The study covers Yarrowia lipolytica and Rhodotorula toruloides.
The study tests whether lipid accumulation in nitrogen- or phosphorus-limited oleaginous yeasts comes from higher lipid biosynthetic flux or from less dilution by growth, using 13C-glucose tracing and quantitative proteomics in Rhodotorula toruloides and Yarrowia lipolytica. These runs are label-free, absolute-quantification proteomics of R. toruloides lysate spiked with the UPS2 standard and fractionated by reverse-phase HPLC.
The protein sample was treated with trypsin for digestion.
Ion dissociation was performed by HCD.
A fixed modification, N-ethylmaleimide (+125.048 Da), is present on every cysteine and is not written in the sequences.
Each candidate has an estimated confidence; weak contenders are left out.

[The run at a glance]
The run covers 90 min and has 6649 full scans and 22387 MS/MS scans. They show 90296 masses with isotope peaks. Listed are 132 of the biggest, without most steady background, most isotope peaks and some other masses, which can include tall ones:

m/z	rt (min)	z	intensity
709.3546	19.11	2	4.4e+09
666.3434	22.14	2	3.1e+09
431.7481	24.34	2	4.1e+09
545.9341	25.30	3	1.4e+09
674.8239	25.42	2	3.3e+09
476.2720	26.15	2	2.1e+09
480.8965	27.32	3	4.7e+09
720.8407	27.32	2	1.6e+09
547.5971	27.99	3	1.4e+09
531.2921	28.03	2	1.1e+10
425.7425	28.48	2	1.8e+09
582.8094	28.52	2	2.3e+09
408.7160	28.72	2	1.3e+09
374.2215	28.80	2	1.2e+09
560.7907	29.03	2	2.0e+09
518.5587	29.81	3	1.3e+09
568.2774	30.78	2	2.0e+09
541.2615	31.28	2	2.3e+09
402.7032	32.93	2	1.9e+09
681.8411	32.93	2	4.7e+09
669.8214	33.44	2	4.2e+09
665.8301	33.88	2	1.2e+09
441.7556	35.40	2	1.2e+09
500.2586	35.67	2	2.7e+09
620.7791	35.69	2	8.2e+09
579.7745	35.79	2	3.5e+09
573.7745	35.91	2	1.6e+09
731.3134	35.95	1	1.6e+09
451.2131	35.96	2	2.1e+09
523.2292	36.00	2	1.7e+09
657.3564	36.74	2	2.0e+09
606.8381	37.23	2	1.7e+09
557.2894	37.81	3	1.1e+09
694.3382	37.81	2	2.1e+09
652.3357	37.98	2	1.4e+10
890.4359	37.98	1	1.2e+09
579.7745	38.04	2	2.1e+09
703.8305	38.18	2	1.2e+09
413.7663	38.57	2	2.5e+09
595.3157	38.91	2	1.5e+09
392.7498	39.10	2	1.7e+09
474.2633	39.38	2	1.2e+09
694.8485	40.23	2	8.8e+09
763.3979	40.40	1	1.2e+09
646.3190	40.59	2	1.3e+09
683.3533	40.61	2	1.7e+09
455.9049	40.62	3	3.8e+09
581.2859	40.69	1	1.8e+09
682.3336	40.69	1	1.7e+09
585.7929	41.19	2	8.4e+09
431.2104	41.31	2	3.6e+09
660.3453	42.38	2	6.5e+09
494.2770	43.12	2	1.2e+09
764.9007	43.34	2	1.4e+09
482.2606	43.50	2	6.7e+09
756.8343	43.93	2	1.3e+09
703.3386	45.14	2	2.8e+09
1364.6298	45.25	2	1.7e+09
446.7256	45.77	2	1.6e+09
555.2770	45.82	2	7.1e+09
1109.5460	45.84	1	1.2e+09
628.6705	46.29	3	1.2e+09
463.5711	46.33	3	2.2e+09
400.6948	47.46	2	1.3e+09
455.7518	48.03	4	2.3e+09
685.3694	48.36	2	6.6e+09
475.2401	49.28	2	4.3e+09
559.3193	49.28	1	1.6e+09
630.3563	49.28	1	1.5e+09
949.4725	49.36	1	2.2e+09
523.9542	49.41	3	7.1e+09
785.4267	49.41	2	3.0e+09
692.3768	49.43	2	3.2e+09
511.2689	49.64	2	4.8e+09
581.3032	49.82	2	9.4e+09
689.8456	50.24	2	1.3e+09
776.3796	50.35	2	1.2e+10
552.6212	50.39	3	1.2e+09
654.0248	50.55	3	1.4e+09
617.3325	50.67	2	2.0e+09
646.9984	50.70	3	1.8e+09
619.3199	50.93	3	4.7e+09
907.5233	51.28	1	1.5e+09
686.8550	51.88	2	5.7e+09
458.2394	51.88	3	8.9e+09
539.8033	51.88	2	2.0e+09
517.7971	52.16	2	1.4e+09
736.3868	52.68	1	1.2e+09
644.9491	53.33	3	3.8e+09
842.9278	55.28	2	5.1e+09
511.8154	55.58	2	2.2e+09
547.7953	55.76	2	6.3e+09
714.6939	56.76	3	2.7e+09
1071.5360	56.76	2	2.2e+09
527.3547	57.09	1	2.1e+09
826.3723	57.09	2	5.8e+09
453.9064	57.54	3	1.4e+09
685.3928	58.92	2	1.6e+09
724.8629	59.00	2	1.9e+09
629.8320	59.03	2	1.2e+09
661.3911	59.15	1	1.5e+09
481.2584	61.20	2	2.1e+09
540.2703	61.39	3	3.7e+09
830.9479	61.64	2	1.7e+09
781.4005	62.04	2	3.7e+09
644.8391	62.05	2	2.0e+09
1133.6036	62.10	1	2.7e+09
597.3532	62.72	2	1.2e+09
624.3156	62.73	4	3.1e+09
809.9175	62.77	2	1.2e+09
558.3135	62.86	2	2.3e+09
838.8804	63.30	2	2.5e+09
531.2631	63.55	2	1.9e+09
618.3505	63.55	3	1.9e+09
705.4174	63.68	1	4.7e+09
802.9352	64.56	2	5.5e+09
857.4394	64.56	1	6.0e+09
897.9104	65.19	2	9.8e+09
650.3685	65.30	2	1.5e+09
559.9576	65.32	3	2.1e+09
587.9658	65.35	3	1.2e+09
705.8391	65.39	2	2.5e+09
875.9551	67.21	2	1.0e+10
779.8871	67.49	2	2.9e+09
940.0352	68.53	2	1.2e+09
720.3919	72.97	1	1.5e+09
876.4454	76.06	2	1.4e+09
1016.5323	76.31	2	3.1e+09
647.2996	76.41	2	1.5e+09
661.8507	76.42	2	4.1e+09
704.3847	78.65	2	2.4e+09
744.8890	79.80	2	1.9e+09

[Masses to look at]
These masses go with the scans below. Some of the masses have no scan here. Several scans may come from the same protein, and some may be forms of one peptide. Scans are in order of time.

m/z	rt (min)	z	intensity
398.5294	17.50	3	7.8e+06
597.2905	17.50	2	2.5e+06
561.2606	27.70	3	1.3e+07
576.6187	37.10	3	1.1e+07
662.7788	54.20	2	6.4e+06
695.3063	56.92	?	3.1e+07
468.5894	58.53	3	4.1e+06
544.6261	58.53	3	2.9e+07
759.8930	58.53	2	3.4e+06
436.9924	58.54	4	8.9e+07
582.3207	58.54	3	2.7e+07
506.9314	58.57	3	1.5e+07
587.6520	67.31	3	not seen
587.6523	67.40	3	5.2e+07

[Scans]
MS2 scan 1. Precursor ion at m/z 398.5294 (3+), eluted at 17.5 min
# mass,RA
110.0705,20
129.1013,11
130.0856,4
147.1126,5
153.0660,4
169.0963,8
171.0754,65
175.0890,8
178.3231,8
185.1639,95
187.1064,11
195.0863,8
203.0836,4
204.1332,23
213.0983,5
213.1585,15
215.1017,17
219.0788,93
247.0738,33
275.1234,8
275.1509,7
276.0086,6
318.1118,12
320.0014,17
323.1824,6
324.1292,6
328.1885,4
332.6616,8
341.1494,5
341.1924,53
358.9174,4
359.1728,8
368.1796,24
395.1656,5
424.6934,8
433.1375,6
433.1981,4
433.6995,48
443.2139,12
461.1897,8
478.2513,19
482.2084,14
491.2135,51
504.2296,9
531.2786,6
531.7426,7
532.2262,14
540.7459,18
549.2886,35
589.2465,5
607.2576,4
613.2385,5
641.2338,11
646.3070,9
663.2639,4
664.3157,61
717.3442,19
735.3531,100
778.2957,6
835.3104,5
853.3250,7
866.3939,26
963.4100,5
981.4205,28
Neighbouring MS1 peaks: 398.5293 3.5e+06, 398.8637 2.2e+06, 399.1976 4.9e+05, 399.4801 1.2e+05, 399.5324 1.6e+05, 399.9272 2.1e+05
Interpreted peaks: 110.0705 imm(H) | 129.1013 y1-18 | 130.0856 y1-17 | 147.1126 y1 | 175.0890 internal MA-28 | 185.1639 a2 | 187.1064 y2-17 | 195.0863 internal HG | 203.0836 internal MA | 204.1332 y2 | 213.1585 b2 | 215.1017 internal VD | 219.0788 internal DM-28 | 247.0738 internal DM | 275.1234 internal HH | 275.1509 y5^2 | 318.1118 internal DMA | 323.1824 y3-18 | 324.1292 internal DAH | 328.1885 b3 | 332.6616 y6^2 | 341.1924 y3 | 359.1728 y7-18^2 | 368.1796 y7^2 | 395.1656 internal ADAH | 424.6934 y8-18^2 | 433.1375 internal DMAD | 433.6995 y8^2 | 461.1897 internal DAHH | 478.2513 y4 | 482.2084 y9-18^2 | 491.2135 y9^2 | 531.7426 y10-18^2 | 540.7459 y10^2 | 549.2886 y5 | 646.3070 y6-18 | 664.3157 y6 | 717.3442 y7-18 | 735.3531 y7 | 866.3939 y8 | 963.4100 y9-18 | 981.4205 y9
Assignment: IVDMADAHHGK
Chance of being right: 0.99

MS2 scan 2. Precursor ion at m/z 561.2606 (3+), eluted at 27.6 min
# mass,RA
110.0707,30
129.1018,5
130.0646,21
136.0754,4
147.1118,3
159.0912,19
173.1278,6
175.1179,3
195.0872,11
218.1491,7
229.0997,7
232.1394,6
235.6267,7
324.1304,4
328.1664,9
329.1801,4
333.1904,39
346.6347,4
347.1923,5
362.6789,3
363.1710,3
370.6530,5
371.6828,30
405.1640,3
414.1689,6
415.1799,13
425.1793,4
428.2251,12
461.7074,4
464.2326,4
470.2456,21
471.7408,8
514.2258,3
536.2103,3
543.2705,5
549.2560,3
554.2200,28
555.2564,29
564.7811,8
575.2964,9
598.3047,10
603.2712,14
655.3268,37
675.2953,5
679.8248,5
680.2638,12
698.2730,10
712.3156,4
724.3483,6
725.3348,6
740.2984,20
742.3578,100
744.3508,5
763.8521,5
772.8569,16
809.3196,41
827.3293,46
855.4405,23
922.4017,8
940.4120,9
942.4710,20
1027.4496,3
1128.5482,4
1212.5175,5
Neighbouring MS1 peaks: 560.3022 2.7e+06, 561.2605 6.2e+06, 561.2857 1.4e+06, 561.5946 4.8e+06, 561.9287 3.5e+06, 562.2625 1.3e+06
Interpreted peaks: 110.0707 imm(H) | 159.0912 imm(W) | 175.1179 y1 | 195.0872 b2 | 232.1394 y2 | 235.6267 y4^2 | 324.1304 b3 | 328.1664 y6^2 | 333.1904 y3 | 362.6789 y7-18^2 | 363.1710 y7-17^2 | 370.6530 b6^2 | 371.6828 y7^2 | 405.1640 b7-18^2 | 414.1689 b7^2 | 425.1793 b4 | 428.2251 y8^2 | 461.7074 b8-18^2 | 470.2456 y4 | 471.7408 y9^2 | 514.2258 b9^2 | 536.2103 b5-18 | 554.2200 b5 | 555.2564 precursor-18^3 | 564.7811 y10^2 | 598.3047 y5 | 655.3268 y6 | 675.2953 b12^2 | 679.8248 y12^2 | 724.3483 y7-18 | 725.3348 y7-17 | 740.2984 b6 | 742.3578 y7 | 744.3508 y13^2 | 763.8521 y14-18^2 | 772.8569 y14^2 | 809.3196 b7-18 | 827.3293 b7 | 855.4405 y8 | 922.4017 b8-18 | 940.4120 b8 | 942.4710 y9 | 1027.4496 b9 | 1128.5482 y10 | 1212.5175 b11
Assignment: HGETEWSISGQHTGR
Chance of being right: 0.99

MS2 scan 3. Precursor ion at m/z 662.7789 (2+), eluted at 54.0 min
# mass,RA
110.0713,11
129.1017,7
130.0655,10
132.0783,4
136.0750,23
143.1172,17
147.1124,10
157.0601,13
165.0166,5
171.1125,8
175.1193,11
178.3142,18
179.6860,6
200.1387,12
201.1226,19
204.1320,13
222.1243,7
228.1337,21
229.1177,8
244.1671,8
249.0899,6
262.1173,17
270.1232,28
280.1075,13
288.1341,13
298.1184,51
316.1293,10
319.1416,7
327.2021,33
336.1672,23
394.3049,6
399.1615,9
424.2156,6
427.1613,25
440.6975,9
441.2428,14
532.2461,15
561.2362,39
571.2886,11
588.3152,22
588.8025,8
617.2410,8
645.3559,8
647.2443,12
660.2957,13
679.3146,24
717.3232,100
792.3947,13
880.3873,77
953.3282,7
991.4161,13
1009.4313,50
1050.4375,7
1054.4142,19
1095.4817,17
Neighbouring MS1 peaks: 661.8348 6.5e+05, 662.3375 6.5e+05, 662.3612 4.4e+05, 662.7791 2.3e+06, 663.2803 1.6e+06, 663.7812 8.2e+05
Interpreted peaks: 129.1017 y1-18 | 136.0750 imm(Y) | 147.1124 y1 | 204.1320 y2 | 288.1341 a2 | 298.1184 b2-18 | 316.1293 b2 | 427.1613 b3-18 | 440.6975 y7^2 | 561.2362 y4 | 647.2443 b5-18 | 660.2957 y5 | 717.3232 y6 | 880.3873 y7 | 991.4161 y8-18 | 1009.4313 y8
Assignment: EWEYGVCEGK
Chance of being right: 0.99

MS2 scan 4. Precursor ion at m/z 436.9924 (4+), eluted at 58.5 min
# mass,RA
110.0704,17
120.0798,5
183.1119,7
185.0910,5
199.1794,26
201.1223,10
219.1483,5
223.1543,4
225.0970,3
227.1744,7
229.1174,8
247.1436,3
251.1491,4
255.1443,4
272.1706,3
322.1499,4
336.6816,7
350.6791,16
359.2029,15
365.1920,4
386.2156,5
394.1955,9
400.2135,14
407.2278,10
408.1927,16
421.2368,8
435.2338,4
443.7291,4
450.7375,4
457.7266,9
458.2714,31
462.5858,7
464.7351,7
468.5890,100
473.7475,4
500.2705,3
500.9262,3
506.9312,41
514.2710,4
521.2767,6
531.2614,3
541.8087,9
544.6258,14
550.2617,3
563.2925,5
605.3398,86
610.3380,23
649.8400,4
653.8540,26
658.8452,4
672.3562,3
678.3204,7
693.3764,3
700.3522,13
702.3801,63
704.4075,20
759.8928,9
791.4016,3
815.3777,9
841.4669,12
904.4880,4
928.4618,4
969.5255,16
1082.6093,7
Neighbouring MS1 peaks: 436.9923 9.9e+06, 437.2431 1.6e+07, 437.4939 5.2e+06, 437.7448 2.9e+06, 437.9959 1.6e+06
Interpreted peaks: 110.0704 imm(H) | 120.0798 imm(F) | 185.0910 internal PS | 199.1794 a2 | 201.1223 internal LD-28 | 219.1483 internal VF-28 | 223.1543 internal HI-28 | 225.0970 internal SH | 227.1744 b2 | 229.1174 internal LD | 247.1436 internal VF | 251.1491 internal HI | 255.1443 y2-17 | 272.1706 y2 | 322.1499 internal PSH | 359.2029 y3 | 365.1920 internal QHV | 407.2278 y10^3 | 421.2368 y7^2 | 435.2338 internal PSHI | 458.2714 y4 | 468.5890 y12^3 | 506.9312 y13^3 | 521.2767 b9^2 | 541.8087 y9^2 | 544.6258 y14^3 | 563.2925 internal PSHIQ | 605.3398 y5 | 610.3380 y10^2 | 653.8540 y11^2 | 693.3764 y12-18^2 | 700.3522 internal PSHIQH | 702.3801 y12^2 | 704.4075 y6 | 759.8928 y13^2 | 841.4669 y7 | 904.4880 b8 | 969.5255 y8 | 1082.6093 y9
Assignment: ILDPSHIQHVFVSPR
Chance of being right: 0.99

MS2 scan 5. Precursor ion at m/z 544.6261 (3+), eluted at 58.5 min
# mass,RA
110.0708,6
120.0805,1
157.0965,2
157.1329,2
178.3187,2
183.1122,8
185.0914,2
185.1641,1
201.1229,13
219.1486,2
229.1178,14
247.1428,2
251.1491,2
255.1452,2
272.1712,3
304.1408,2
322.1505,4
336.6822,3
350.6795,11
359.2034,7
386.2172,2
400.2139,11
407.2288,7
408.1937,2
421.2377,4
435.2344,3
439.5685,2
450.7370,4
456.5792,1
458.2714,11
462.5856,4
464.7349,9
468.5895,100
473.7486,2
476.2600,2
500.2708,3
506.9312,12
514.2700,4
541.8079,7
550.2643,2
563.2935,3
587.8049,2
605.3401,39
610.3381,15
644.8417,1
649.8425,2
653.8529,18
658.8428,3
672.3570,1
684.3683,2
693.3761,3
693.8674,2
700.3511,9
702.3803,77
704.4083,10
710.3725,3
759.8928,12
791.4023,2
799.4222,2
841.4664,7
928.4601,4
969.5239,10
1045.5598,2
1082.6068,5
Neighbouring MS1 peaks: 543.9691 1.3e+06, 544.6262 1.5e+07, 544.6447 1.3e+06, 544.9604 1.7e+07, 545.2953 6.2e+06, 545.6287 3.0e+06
Against scan 4, this peptide measures about 113.08 Da lighter. The two peak together, so the shorter may have broken off the longer in the ion source. The peaks in common include that scan's y9, y9^2, y10^2, y11^2, y12^2, y12^3, y13^2 and y13^3. Shifted by that mass, divided by the ion's charge: scan 4's b8 to 791.4023 (b7 here), b9^2 to 464.7349 (b8^2 here).
Interpreted peaks: 110.0708 imm(H) | 120.0805 imm(F) | 157.0965 internal PS-28 | 185.0914 internal PS | 201.1229 a2 | 219.1486 internal VF-28 | 229.1178 b2 | 247.1428 internal VF | 251.1491 internal HI | 255.1452 y2-17 | 272.1712 y2 | 304.1408 internal PSH-18 | 322.1505 internal PSH | 359.2034 y3 | 421.2377 y7^2 | 435.2344 internal PSHI | 458.2714 y4 | 464.7349 b8^2 | 468.5895 y12^3 | 476.2600 y8-18^2 | 506.9312 y13^3 | 514.2700 b9^2 | 541.8079 y9^2 | 550.2643 b5 | 563.2935 internal PSHIQ | 587.8049 b10^2 | 605.3401 y5 | 610.3381 y10^2 | 644.8417 y11-18^2 | 653.8529 y11^2 | 693.3761 y12-18^2 | 693.8674 y12-17^2 | 700.3511 internal PSHIQH | 702.3803 y12^2 | 704.4083 y6 | 759.8928 y13^2 | 791.4023 b7 | 841.4664 y7 | 928.4601 b8 | 969.5239 y8 | 1082.6068 y9
Assignment: LDPSHIQHVFVSPR
Chance of being right: 0.99

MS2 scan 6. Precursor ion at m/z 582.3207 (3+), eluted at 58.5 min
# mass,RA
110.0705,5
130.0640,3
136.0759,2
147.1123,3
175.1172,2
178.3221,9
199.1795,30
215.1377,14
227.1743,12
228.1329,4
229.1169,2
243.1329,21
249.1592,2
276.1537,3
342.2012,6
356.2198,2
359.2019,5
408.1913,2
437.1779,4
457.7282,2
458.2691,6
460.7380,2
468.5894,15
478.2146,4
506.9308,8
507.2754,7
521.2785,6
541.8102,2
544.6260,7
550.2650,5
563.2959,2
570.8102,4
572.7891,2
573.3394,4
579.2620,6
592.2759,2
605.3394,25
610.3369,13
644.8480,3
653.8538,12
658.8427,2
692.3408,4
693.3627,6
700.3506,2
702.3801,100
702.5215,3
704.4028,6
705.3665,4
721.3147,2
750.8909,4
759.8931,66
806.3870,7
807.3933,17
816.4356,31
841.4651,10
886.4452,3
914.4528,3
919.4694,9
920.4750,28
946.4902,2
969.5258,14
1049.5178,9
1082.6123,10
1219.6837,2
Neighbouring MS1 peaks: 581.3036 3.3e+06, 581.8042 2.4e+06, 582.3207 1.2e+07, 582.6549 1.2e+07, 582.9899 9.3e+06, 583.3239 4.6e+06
The same neutral mass as scan 4, at another charge and at about the same time. The peaks in common include that scan's y9^2, y10^2, y11^2, y12^2, y12^3, y13^2, y13^3 and y14^3.
Interpreted peaks: 110.0705 imm(H) | 175.1172 y1 | 199.1795 a2 | 227.1743 b2 | 229.1169 internal LD | 342.2012 b3 | 359.2019 y3 | 437.1779 internal DPSH | 458.2691 y4 | 468.5894 y12^3 | 506.9308 y13^3 | 521.2785 b9^2 | 541.8102 y9^2 | 544.6260 y14^3 | 563.2959 internal PSHIQ | 570.8102 b10^2 | 605.3394 y5 | 610.3369 y10^2 | 644.8480 y11-18^2 | 653.8538 y11^2 | 700.3506 internal PSHIQH | 702.3801 y12^2 | 704.4028 y6 | 750.8909 y13-18^2 | 759.8931 y13^2 | 816.4356 y14^2 | 841.4651 y7 | 969.5258 y8 | 1082.6123 y9
Assignment: ILDPSHIQHVFVSPR
Chance of being right: 0.99
Probable co-eluting peptide: LEINLTSDEK, charge 2, m/z 581.30; its peaks: 147.1123 y1 | 243.1329 b2 | 276.1537 y2 | 356.2198 b3 | 478.2146 y4 | 579.2620 y5 | 692.3408 y6 | 806.3870 y7 | 886.4452 b8 | 919.4694 y8

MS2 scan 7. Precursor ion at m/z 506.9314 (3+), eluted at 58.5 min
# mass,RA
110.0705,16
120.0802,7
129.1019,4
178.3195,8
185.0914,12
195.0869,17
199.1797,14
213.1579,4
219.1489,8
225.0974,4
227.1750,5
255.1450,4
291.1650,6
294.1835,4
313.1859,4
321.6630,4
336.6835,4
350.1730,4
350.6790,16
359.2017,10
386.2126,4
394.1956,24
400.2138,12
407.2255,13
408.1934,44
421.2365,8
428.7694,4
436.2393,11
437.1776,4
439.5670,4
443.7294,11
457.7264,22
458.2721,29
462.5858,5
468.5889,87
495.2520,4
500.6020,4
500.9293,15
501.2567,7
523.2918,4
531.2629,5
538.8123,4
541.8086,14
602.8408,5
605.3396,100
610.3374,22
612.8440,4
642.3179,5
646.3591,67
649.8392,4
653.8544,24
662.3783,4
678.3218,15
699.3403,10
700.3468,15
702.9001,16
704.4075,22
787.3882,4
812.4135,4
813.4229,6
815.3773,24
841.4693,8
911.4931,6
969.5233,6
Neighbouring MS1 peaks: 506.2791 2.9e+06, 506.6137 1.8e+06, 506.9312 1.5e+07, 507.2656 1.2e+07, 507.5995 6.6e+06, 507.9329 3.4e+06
Against scan 5, the neutral mass is about 113.08 Da lighter. Shared peaks include that scan's y6, y7, y7^2, y8, y9^2, y10^2, y11^2 and y12^3. Shifted by that mass, divided by the ion's charge: scan 5's b5 to 437.1776 (b4 here), b7 to 678.3218 (b6 here), b8 to 815.3773 (b7 here), b8^2 to 408.1934 (b7^2 here), b9^2 to 457.7264 (b8^2 here).
Interpreted peaks: 110.0705 imm(H) | 120.0802 imm(F) | 185.0914 a2 | 225.0974 internal SH | 255.1450 y2-17 | 359.2017 y3 | 407.2255 y10^3 | 408.1934 b7^2 | 421.2365 y7^2 | 436.2393 y11^3 | 437.1776 b4 | 457.7264 b8^2 | 458.2721 y4 | 468.5889 y12^3 | 500.9293 precursor-18^3 | 501.2567 precursor-17^3 | 531.2629 b9^2 | 541.8086 y9^2 | 605.3396 y5 | 610.3374 y10^2 | 653.8544 y11^2 | 678.3218 b6 | 700.3468 internal PSHIQH | 704.4075 y6 | 787.3882 a7 | 815.3773 b7 | 841.4693 y7 | 969.5233 y8
Assignment: DPSHIQHVFVSPR
Chance of being right: 0.99

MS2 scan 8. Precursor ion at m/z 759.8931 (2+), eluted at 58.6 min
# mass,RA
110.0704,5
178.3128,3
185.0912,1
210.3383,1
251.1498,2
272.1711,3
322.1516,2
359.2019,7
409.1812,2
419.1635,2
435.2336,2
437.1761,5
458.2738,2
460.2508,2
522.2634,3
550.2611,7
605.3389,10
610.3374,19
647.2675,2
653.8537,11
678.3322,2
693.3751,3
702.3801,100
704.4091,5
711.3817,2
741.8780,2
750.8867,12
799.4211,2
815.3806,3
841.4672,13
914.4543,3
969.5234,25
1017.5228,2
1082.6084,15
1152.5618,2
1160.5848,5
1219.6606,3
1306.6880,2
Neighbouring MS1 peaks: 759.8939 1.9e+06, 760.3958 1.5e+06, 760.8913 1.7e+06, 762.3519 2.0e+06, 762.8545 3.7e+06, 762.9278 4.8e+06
The same neutral mass as scan 7, at another charge and at about the same time. The peaks in common include that scan's y3, y4, y5, y6, y7, y8, y10^2 and y11^2.
Interpreted peaks: 110.0704 imm(H) | 185.0912 a2 | 251.1498 internal HI | 272.1711 y2 | 322.1516 internal PSH | 359.2019 y3 | 409.1812 a4 | 419.1635 b4-18 | 435.2336 internal PSHI | 437.1761 b4 | 458.2738 y4 | 522.2634 a5 | 550.2611 b5 | 605.3389 y5 | 610.3374 y10^2 | 653.8537 y11^2 | 693.3751 y12-18^2 | 702.3801 y12^2 | 704.4091 y6 | 750.8867 precursor-18^2 | 815.3806 b7 | 841.4672 y7 | 914.4543 b8 | 969.5234 y8 | 1082.6084 y9 | 1160.5848 b10 | 1219.6606 y10 | 1306.6880 y11
Assignment: DPSHIQHVFVSPR
Chance of being right: 0.99

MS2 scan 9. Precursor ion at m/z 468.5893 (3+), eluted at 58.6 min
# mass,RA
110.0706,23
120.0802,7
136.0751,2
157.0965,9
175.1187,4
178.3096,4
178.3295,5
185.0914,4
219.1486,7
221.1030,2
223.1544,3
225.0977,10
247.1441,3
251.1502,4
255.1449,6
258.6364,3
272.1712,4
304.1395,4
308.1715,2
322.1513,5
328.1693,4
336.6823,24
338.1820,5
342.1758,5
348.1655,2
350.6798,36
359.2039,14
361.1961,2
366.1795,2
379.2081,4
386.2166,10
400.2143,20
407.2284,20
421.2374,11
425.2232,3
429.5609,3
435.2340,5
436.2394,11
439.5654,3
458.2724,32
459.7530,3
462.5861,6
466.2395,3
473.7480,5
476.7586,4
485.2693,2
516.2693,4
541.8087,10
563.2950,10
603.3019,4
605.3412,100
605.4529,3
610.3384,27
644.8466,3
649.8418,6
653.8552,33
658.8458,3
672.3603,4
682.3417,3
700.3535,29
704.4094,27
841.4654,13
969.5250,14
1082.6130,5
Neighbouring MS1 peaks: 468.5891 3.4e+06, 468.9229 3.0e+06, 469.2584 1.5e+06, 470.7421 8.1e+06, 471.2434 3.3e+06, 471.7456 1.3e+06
Compared with scan 8, the neutral mass is about 115.03 Da lighter. The two peak together, so the shorter may have broken off the longer in the ion source. The peaks in common include that scan's y4, y5, y6, y7, y8, y9, y10^2 and y11^2. Shifted by that mass: that scan's b4 to 322.1513 (b3 here), b5 to 435.2340 (b4 here), b7 to 700.3535 (b6 here).
Interpreted peaks: 110.0706 imm(H) | 120.0802 imm(F) | 157.0965 a2 | 175.1187 y1 | 185.0914 b2 | 219.1486 internal VF-28 | 223.1544 internal HI-28 | 225.0977 internal SH | 247.1441 internal VF | 251.1502 internal HI | 255.1449 y2-17 | 272.1712 y2 | 304.1395 b3-18 | 322.1513 b3 | 338.1820 internal SHI | 342.1758 y3-17 | 350.6798 b6^2 | 359.2039 y3 | 379.2081 internal HIQ | 400.2143 b7^2 | 407.2284 y10^3 | 421.2374 y7^2 | 435.2340 b4 | 436.2394 y11^3 | 458.2724 y4 | 462.5861 precursor-18^3 | 466.2395 internal SHIQ | 473.7480 b8^2 | 476.7586 y8-17^2 | 485.2693 y8^2 | 516.2693 internal HIQH | 541.8087 y9^2 | 563.2950 b5 | 605.3412 y5 | 610.3384 y10^2 | 644.8466 y11-18^2 | 653.8552 y11^2 | 672.3603 a6 | 682.3417 b6-18 | 700.3535 b6 | 704.4094 y6 | 841.4654 y7 | 969.5250 y8 | 1082.6130 y9
Assignment: PSHIQHVFVSPR
Chance of being right: 0.99

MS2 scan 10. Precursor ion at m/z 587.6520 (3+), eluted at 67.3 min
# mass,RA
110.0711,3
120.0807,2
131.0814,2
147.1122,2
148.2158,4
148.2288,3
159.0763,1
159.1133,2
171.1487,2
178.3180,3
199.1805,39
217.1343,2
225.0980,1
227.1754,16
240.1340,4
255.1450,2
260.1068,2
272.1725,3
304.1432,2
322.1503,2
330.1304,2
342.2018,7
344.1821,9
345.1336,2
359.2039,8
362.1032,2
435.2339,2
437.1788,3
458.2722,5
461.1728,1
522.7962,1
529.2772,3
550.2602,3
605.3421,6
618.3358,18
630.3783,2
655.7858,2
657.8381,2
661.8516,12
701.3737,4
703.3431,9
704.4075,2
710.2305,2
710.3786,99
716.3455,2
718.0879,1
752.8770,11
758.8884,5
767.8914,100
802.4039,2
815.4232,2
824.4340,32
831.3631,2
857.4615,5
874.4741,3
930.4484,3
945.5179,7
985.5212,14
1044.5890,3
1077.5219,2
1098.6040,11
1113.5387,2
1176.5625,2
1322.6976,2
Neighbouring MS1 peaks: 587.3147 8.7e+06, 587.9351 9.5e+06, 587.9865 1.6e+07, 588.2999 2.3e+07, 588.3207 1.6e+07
Relative to scan 4, this peptide measures about 15.99 Da heavier. Shared peaks include scan 4's b2, y2, y3, y4, y5 and y6. Moved by the same mass, divided by the ion's charge: scan 4's b9^2 to 529.2772, y7 to 857.4615, y8 to 985.5212, y9 to 1098.6040, y10^2 to 618.3358.
Interpreted peaks: 110.0711 imm(H) | 120.0807 imm(F) | 199.1805 a2 | 225.0980 internal SH | 227.1754 b2 | 255.1450 y2-17 | 272.1725 y2 | 322.1503 internal PSH | 342.2018 b3 | 359.2039 y3 | 435.2339 internal PSHI | 437.1788 internal DPSH | 458.2722 y4 | 529.2772 b9^2 | 605.3421 y5 | 618.3358 y10^2 | 661.8516 y11^2 | 701.3737 y12-18^2 | 704.4075 y6 | 710.3786 y12^2 | 716.3455 internal PSHIQH(ox) | 758.8884 y13-18^2 | 767.8914 y13^2 | 815.4232 y14-18^2 | 824.4340 y14^2 | 857.4615 y7 | 985.5212 y8 | 1098.6040 y9 | 1322.6976 y11
Assignment: ILDPSHIQH(ox)VFVSPR
Chance of being right: 0.90

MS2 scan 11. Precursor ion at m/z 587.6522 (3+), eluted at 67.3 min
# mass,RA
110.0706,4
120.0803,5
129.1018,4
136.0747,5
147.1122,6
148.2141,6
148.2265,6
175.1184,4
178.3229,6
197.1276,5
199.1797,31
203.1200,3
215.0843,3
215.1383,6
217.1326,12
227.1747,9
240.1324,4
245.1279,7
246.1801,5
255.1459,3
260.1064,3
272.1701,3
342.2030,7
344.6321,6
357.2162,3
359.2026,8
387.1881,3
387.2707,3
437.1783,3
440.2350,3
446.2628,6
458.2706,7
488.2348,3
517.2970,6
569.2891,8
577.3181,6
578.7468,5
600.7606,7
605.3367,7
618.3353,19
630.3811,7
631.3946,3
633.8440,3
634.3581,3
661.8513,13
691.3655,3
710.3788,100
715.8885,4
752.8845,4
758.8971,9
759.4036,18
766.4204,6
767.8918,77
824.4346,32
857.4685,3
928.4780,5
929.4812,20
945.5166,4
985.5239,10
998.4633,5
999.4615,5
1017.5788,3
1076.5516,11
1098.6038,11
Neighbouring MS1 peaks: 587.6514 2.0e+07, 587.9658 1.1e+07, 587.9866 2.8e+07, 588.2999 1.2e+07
Same precursor as scan 10 and at about the same time. The peaks in common include that scan's y7, y8, y9, y10^2, y11^2, y12^2, y13^2 and y14^2.
Interpreted peaks: 110.0706 imm(H) | 120.0803 imm(F) | 175.1184 y1 | 199.1797 a2 | 227.1747 b2 | 255.1459 y2-17 | 272.1701 y2 | 342.2030 b3 | 359.2026 y3 | 437.1783 internal DPSH | 458.2706 y4 | 605.3367 y5 | 618.3353 y10^2 | 661.8513 y11^2 | 710.3788 y12^2 | 758.8971 y13-18^2 | 767.8918 y13^2 | 824.4346 y14^2 | 857.4685 y7 | 985.5239 y8 | 1098.6038 y9
Assignment: ILDPSHIQH(ox)VFVSPR
Chance of being right: 0.75

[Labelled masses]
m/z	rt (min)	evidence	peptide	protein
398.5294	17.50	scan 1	IVDMADAHHGK	BY PROTMAP: gi|472587357|gb|EMS24856.1| phosphoglycerate mutase [Rhodosporidium toruloides NP11] gi|647401286|emb|CDR47414.1| RHTO0S14e03422g1_1 [Rhodosporidium toruloides] (A0A0K3CEI9)
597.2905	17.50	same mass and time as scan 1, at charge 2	IVDMADAHHGK	BY PROTMAP: gi|472587357|gb|EMS24856.1| phosphoglycerate mutase [Rhodosporidium toruloides NP11] gi|647401286|emb|CDR47414.1| RHTO0S14e03422g1_1 [Rhodosporidium toruloides] (A0A0K3CEI9)
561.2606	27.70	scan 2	HGETEWSISGQHTGR	BY PROTMAP: gi|472587357|gb|EMS24856.1| phosphoglycerate mutase [Rhodosporidium toruloides NP11] gi|647401286|emb|CDR47414.1| RHTO0S14e03422g1_1 [Rhodosporidium toruloides] (A0A0K3CEI9)
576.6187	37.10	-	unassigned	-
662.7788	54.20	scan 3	EWEYGVCEGK	BY PROTMAP: gi|472587357|gb|EMS24856.1| phosphoglycerate mutase [Rhodosporidium toruloides NP11] gi|647401286|emb|CDR47414.1| RHTO0S14e03422g1_1 [Rhodosporidium toruloides] (A0A0K3CEI9)
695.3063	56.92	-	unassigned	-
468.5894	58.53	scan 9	PSHIQHVFVSPR	BY PROTMAP: gi|472587357|gb|EMS24856.1| phosphoglycerate mutase [Rhodosporidium toruloides NP11] gi|647401286|emb|CDR47414.1| RHTO0S14e03422g1_1 [Rhodosporidium toruloides] (A0A0K3CEI9)
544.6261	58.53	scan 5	LDPSHIQHVFVSPR	BY PROTMAP: gi|472587357|gb|EMS24856.1| phosphoglycerate mutase [Rhodosporidium toruloides NP11] gi|647401286|emb|CDR47414.1| RHTO0S14e03422g1_1 [Rhodosporidium toruloides] (A0A0K3CEI9)
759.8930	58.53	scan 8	DPSHIQHVFVSPR	BY PROTMAP: gi|472587357|gb|EMS24856.1| phosphoglycerate mutase [Rhodosporidium toruloides NP11] gi|647401286|emb|CDR47414.1| RHTO0S14e03422g1_1 [Rhodosporidium toruloides] (A0A0K3CEI9)
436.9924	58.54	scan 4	ILDPSHIQHVFVSPR	BY PROTMAP: gi|472587357|gb|EMS24856.1| phosphoglycerate mutase [Rhodosporidium toruloides NP11] gi|647401286|emb|CDR47414.1| RHTO0S14e03422g1_1 [Rhodosporidium toruloides] (A0A0K3CEI9)
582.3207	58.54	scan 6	ILDPSHIQHVFVSPR	BY PROTMAP: gi|472587357|gb|EMS24856.1| phosphoglycerate mutase [Rhodosporidium toruloides NP11] gi|647401286|emb|CDR47414.1| RHTO0S14e03422g1_1 [Rhodosporidium toruloides] (A0A0K3CEI9)
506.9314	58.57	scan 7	DPSHIQHVFVSPR	BY PROTMAP: gi|472587357|gb|EMS24856.1| phosphoglycerate mutase [Rhodosporidium toruloides NP11] gi|647401286|emb|CDR47414.1| RHTO0S14e03422g1_1 [Rhodosporidium toruloides] (A0A0K3CEI9)
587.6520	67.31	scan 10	ILDPSHIQH(ox)VFVSPR	BY PROTMAP: gi|472587357|gb|EMS24856.1| phosphoglycerate mutase [Rhodosporidium toruloides NP11] gi|647401286|emb|CDR47414.1| RHTO0S14e03422g1_1 [Rhodosporidium toruloides] (A0A0K3CEI9)
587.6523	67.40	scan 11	ILDPSHIQH(ox)VFVSPR (uncertain)	BY PROTMAP: gi|472587357|gb|EMS24856.1| phosphoglycerate mutase [Rhodosporidium toruloides NP11] gi|647401286|emb|CDR47414.1| RHTO0S14e03422g1_1 [Rhodosporidium toruloides] (A0A0K3CEI9), if the peptide is right

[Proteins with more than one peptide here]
- Scans 1, 2, 3, 4, 5, 6, 7, 8, 9 and 10: 7 peptides of BY PROTMAP: gi|472587357|gb|EMS24856.1| phosphoglycerate mutase [Rhodosporidium toruloides NP11] gi|647401286|emb|CDR47414.1| RHTO0S14e03422g1_1 [Rhodosporidium toruloides] (FGENESH: predicted gene_2.641, A0A0K3CEI9). These scans cover residues 24-38, 64-78, 108-117 and 157-167 of its 236 residues. Scan 11 may belong here too.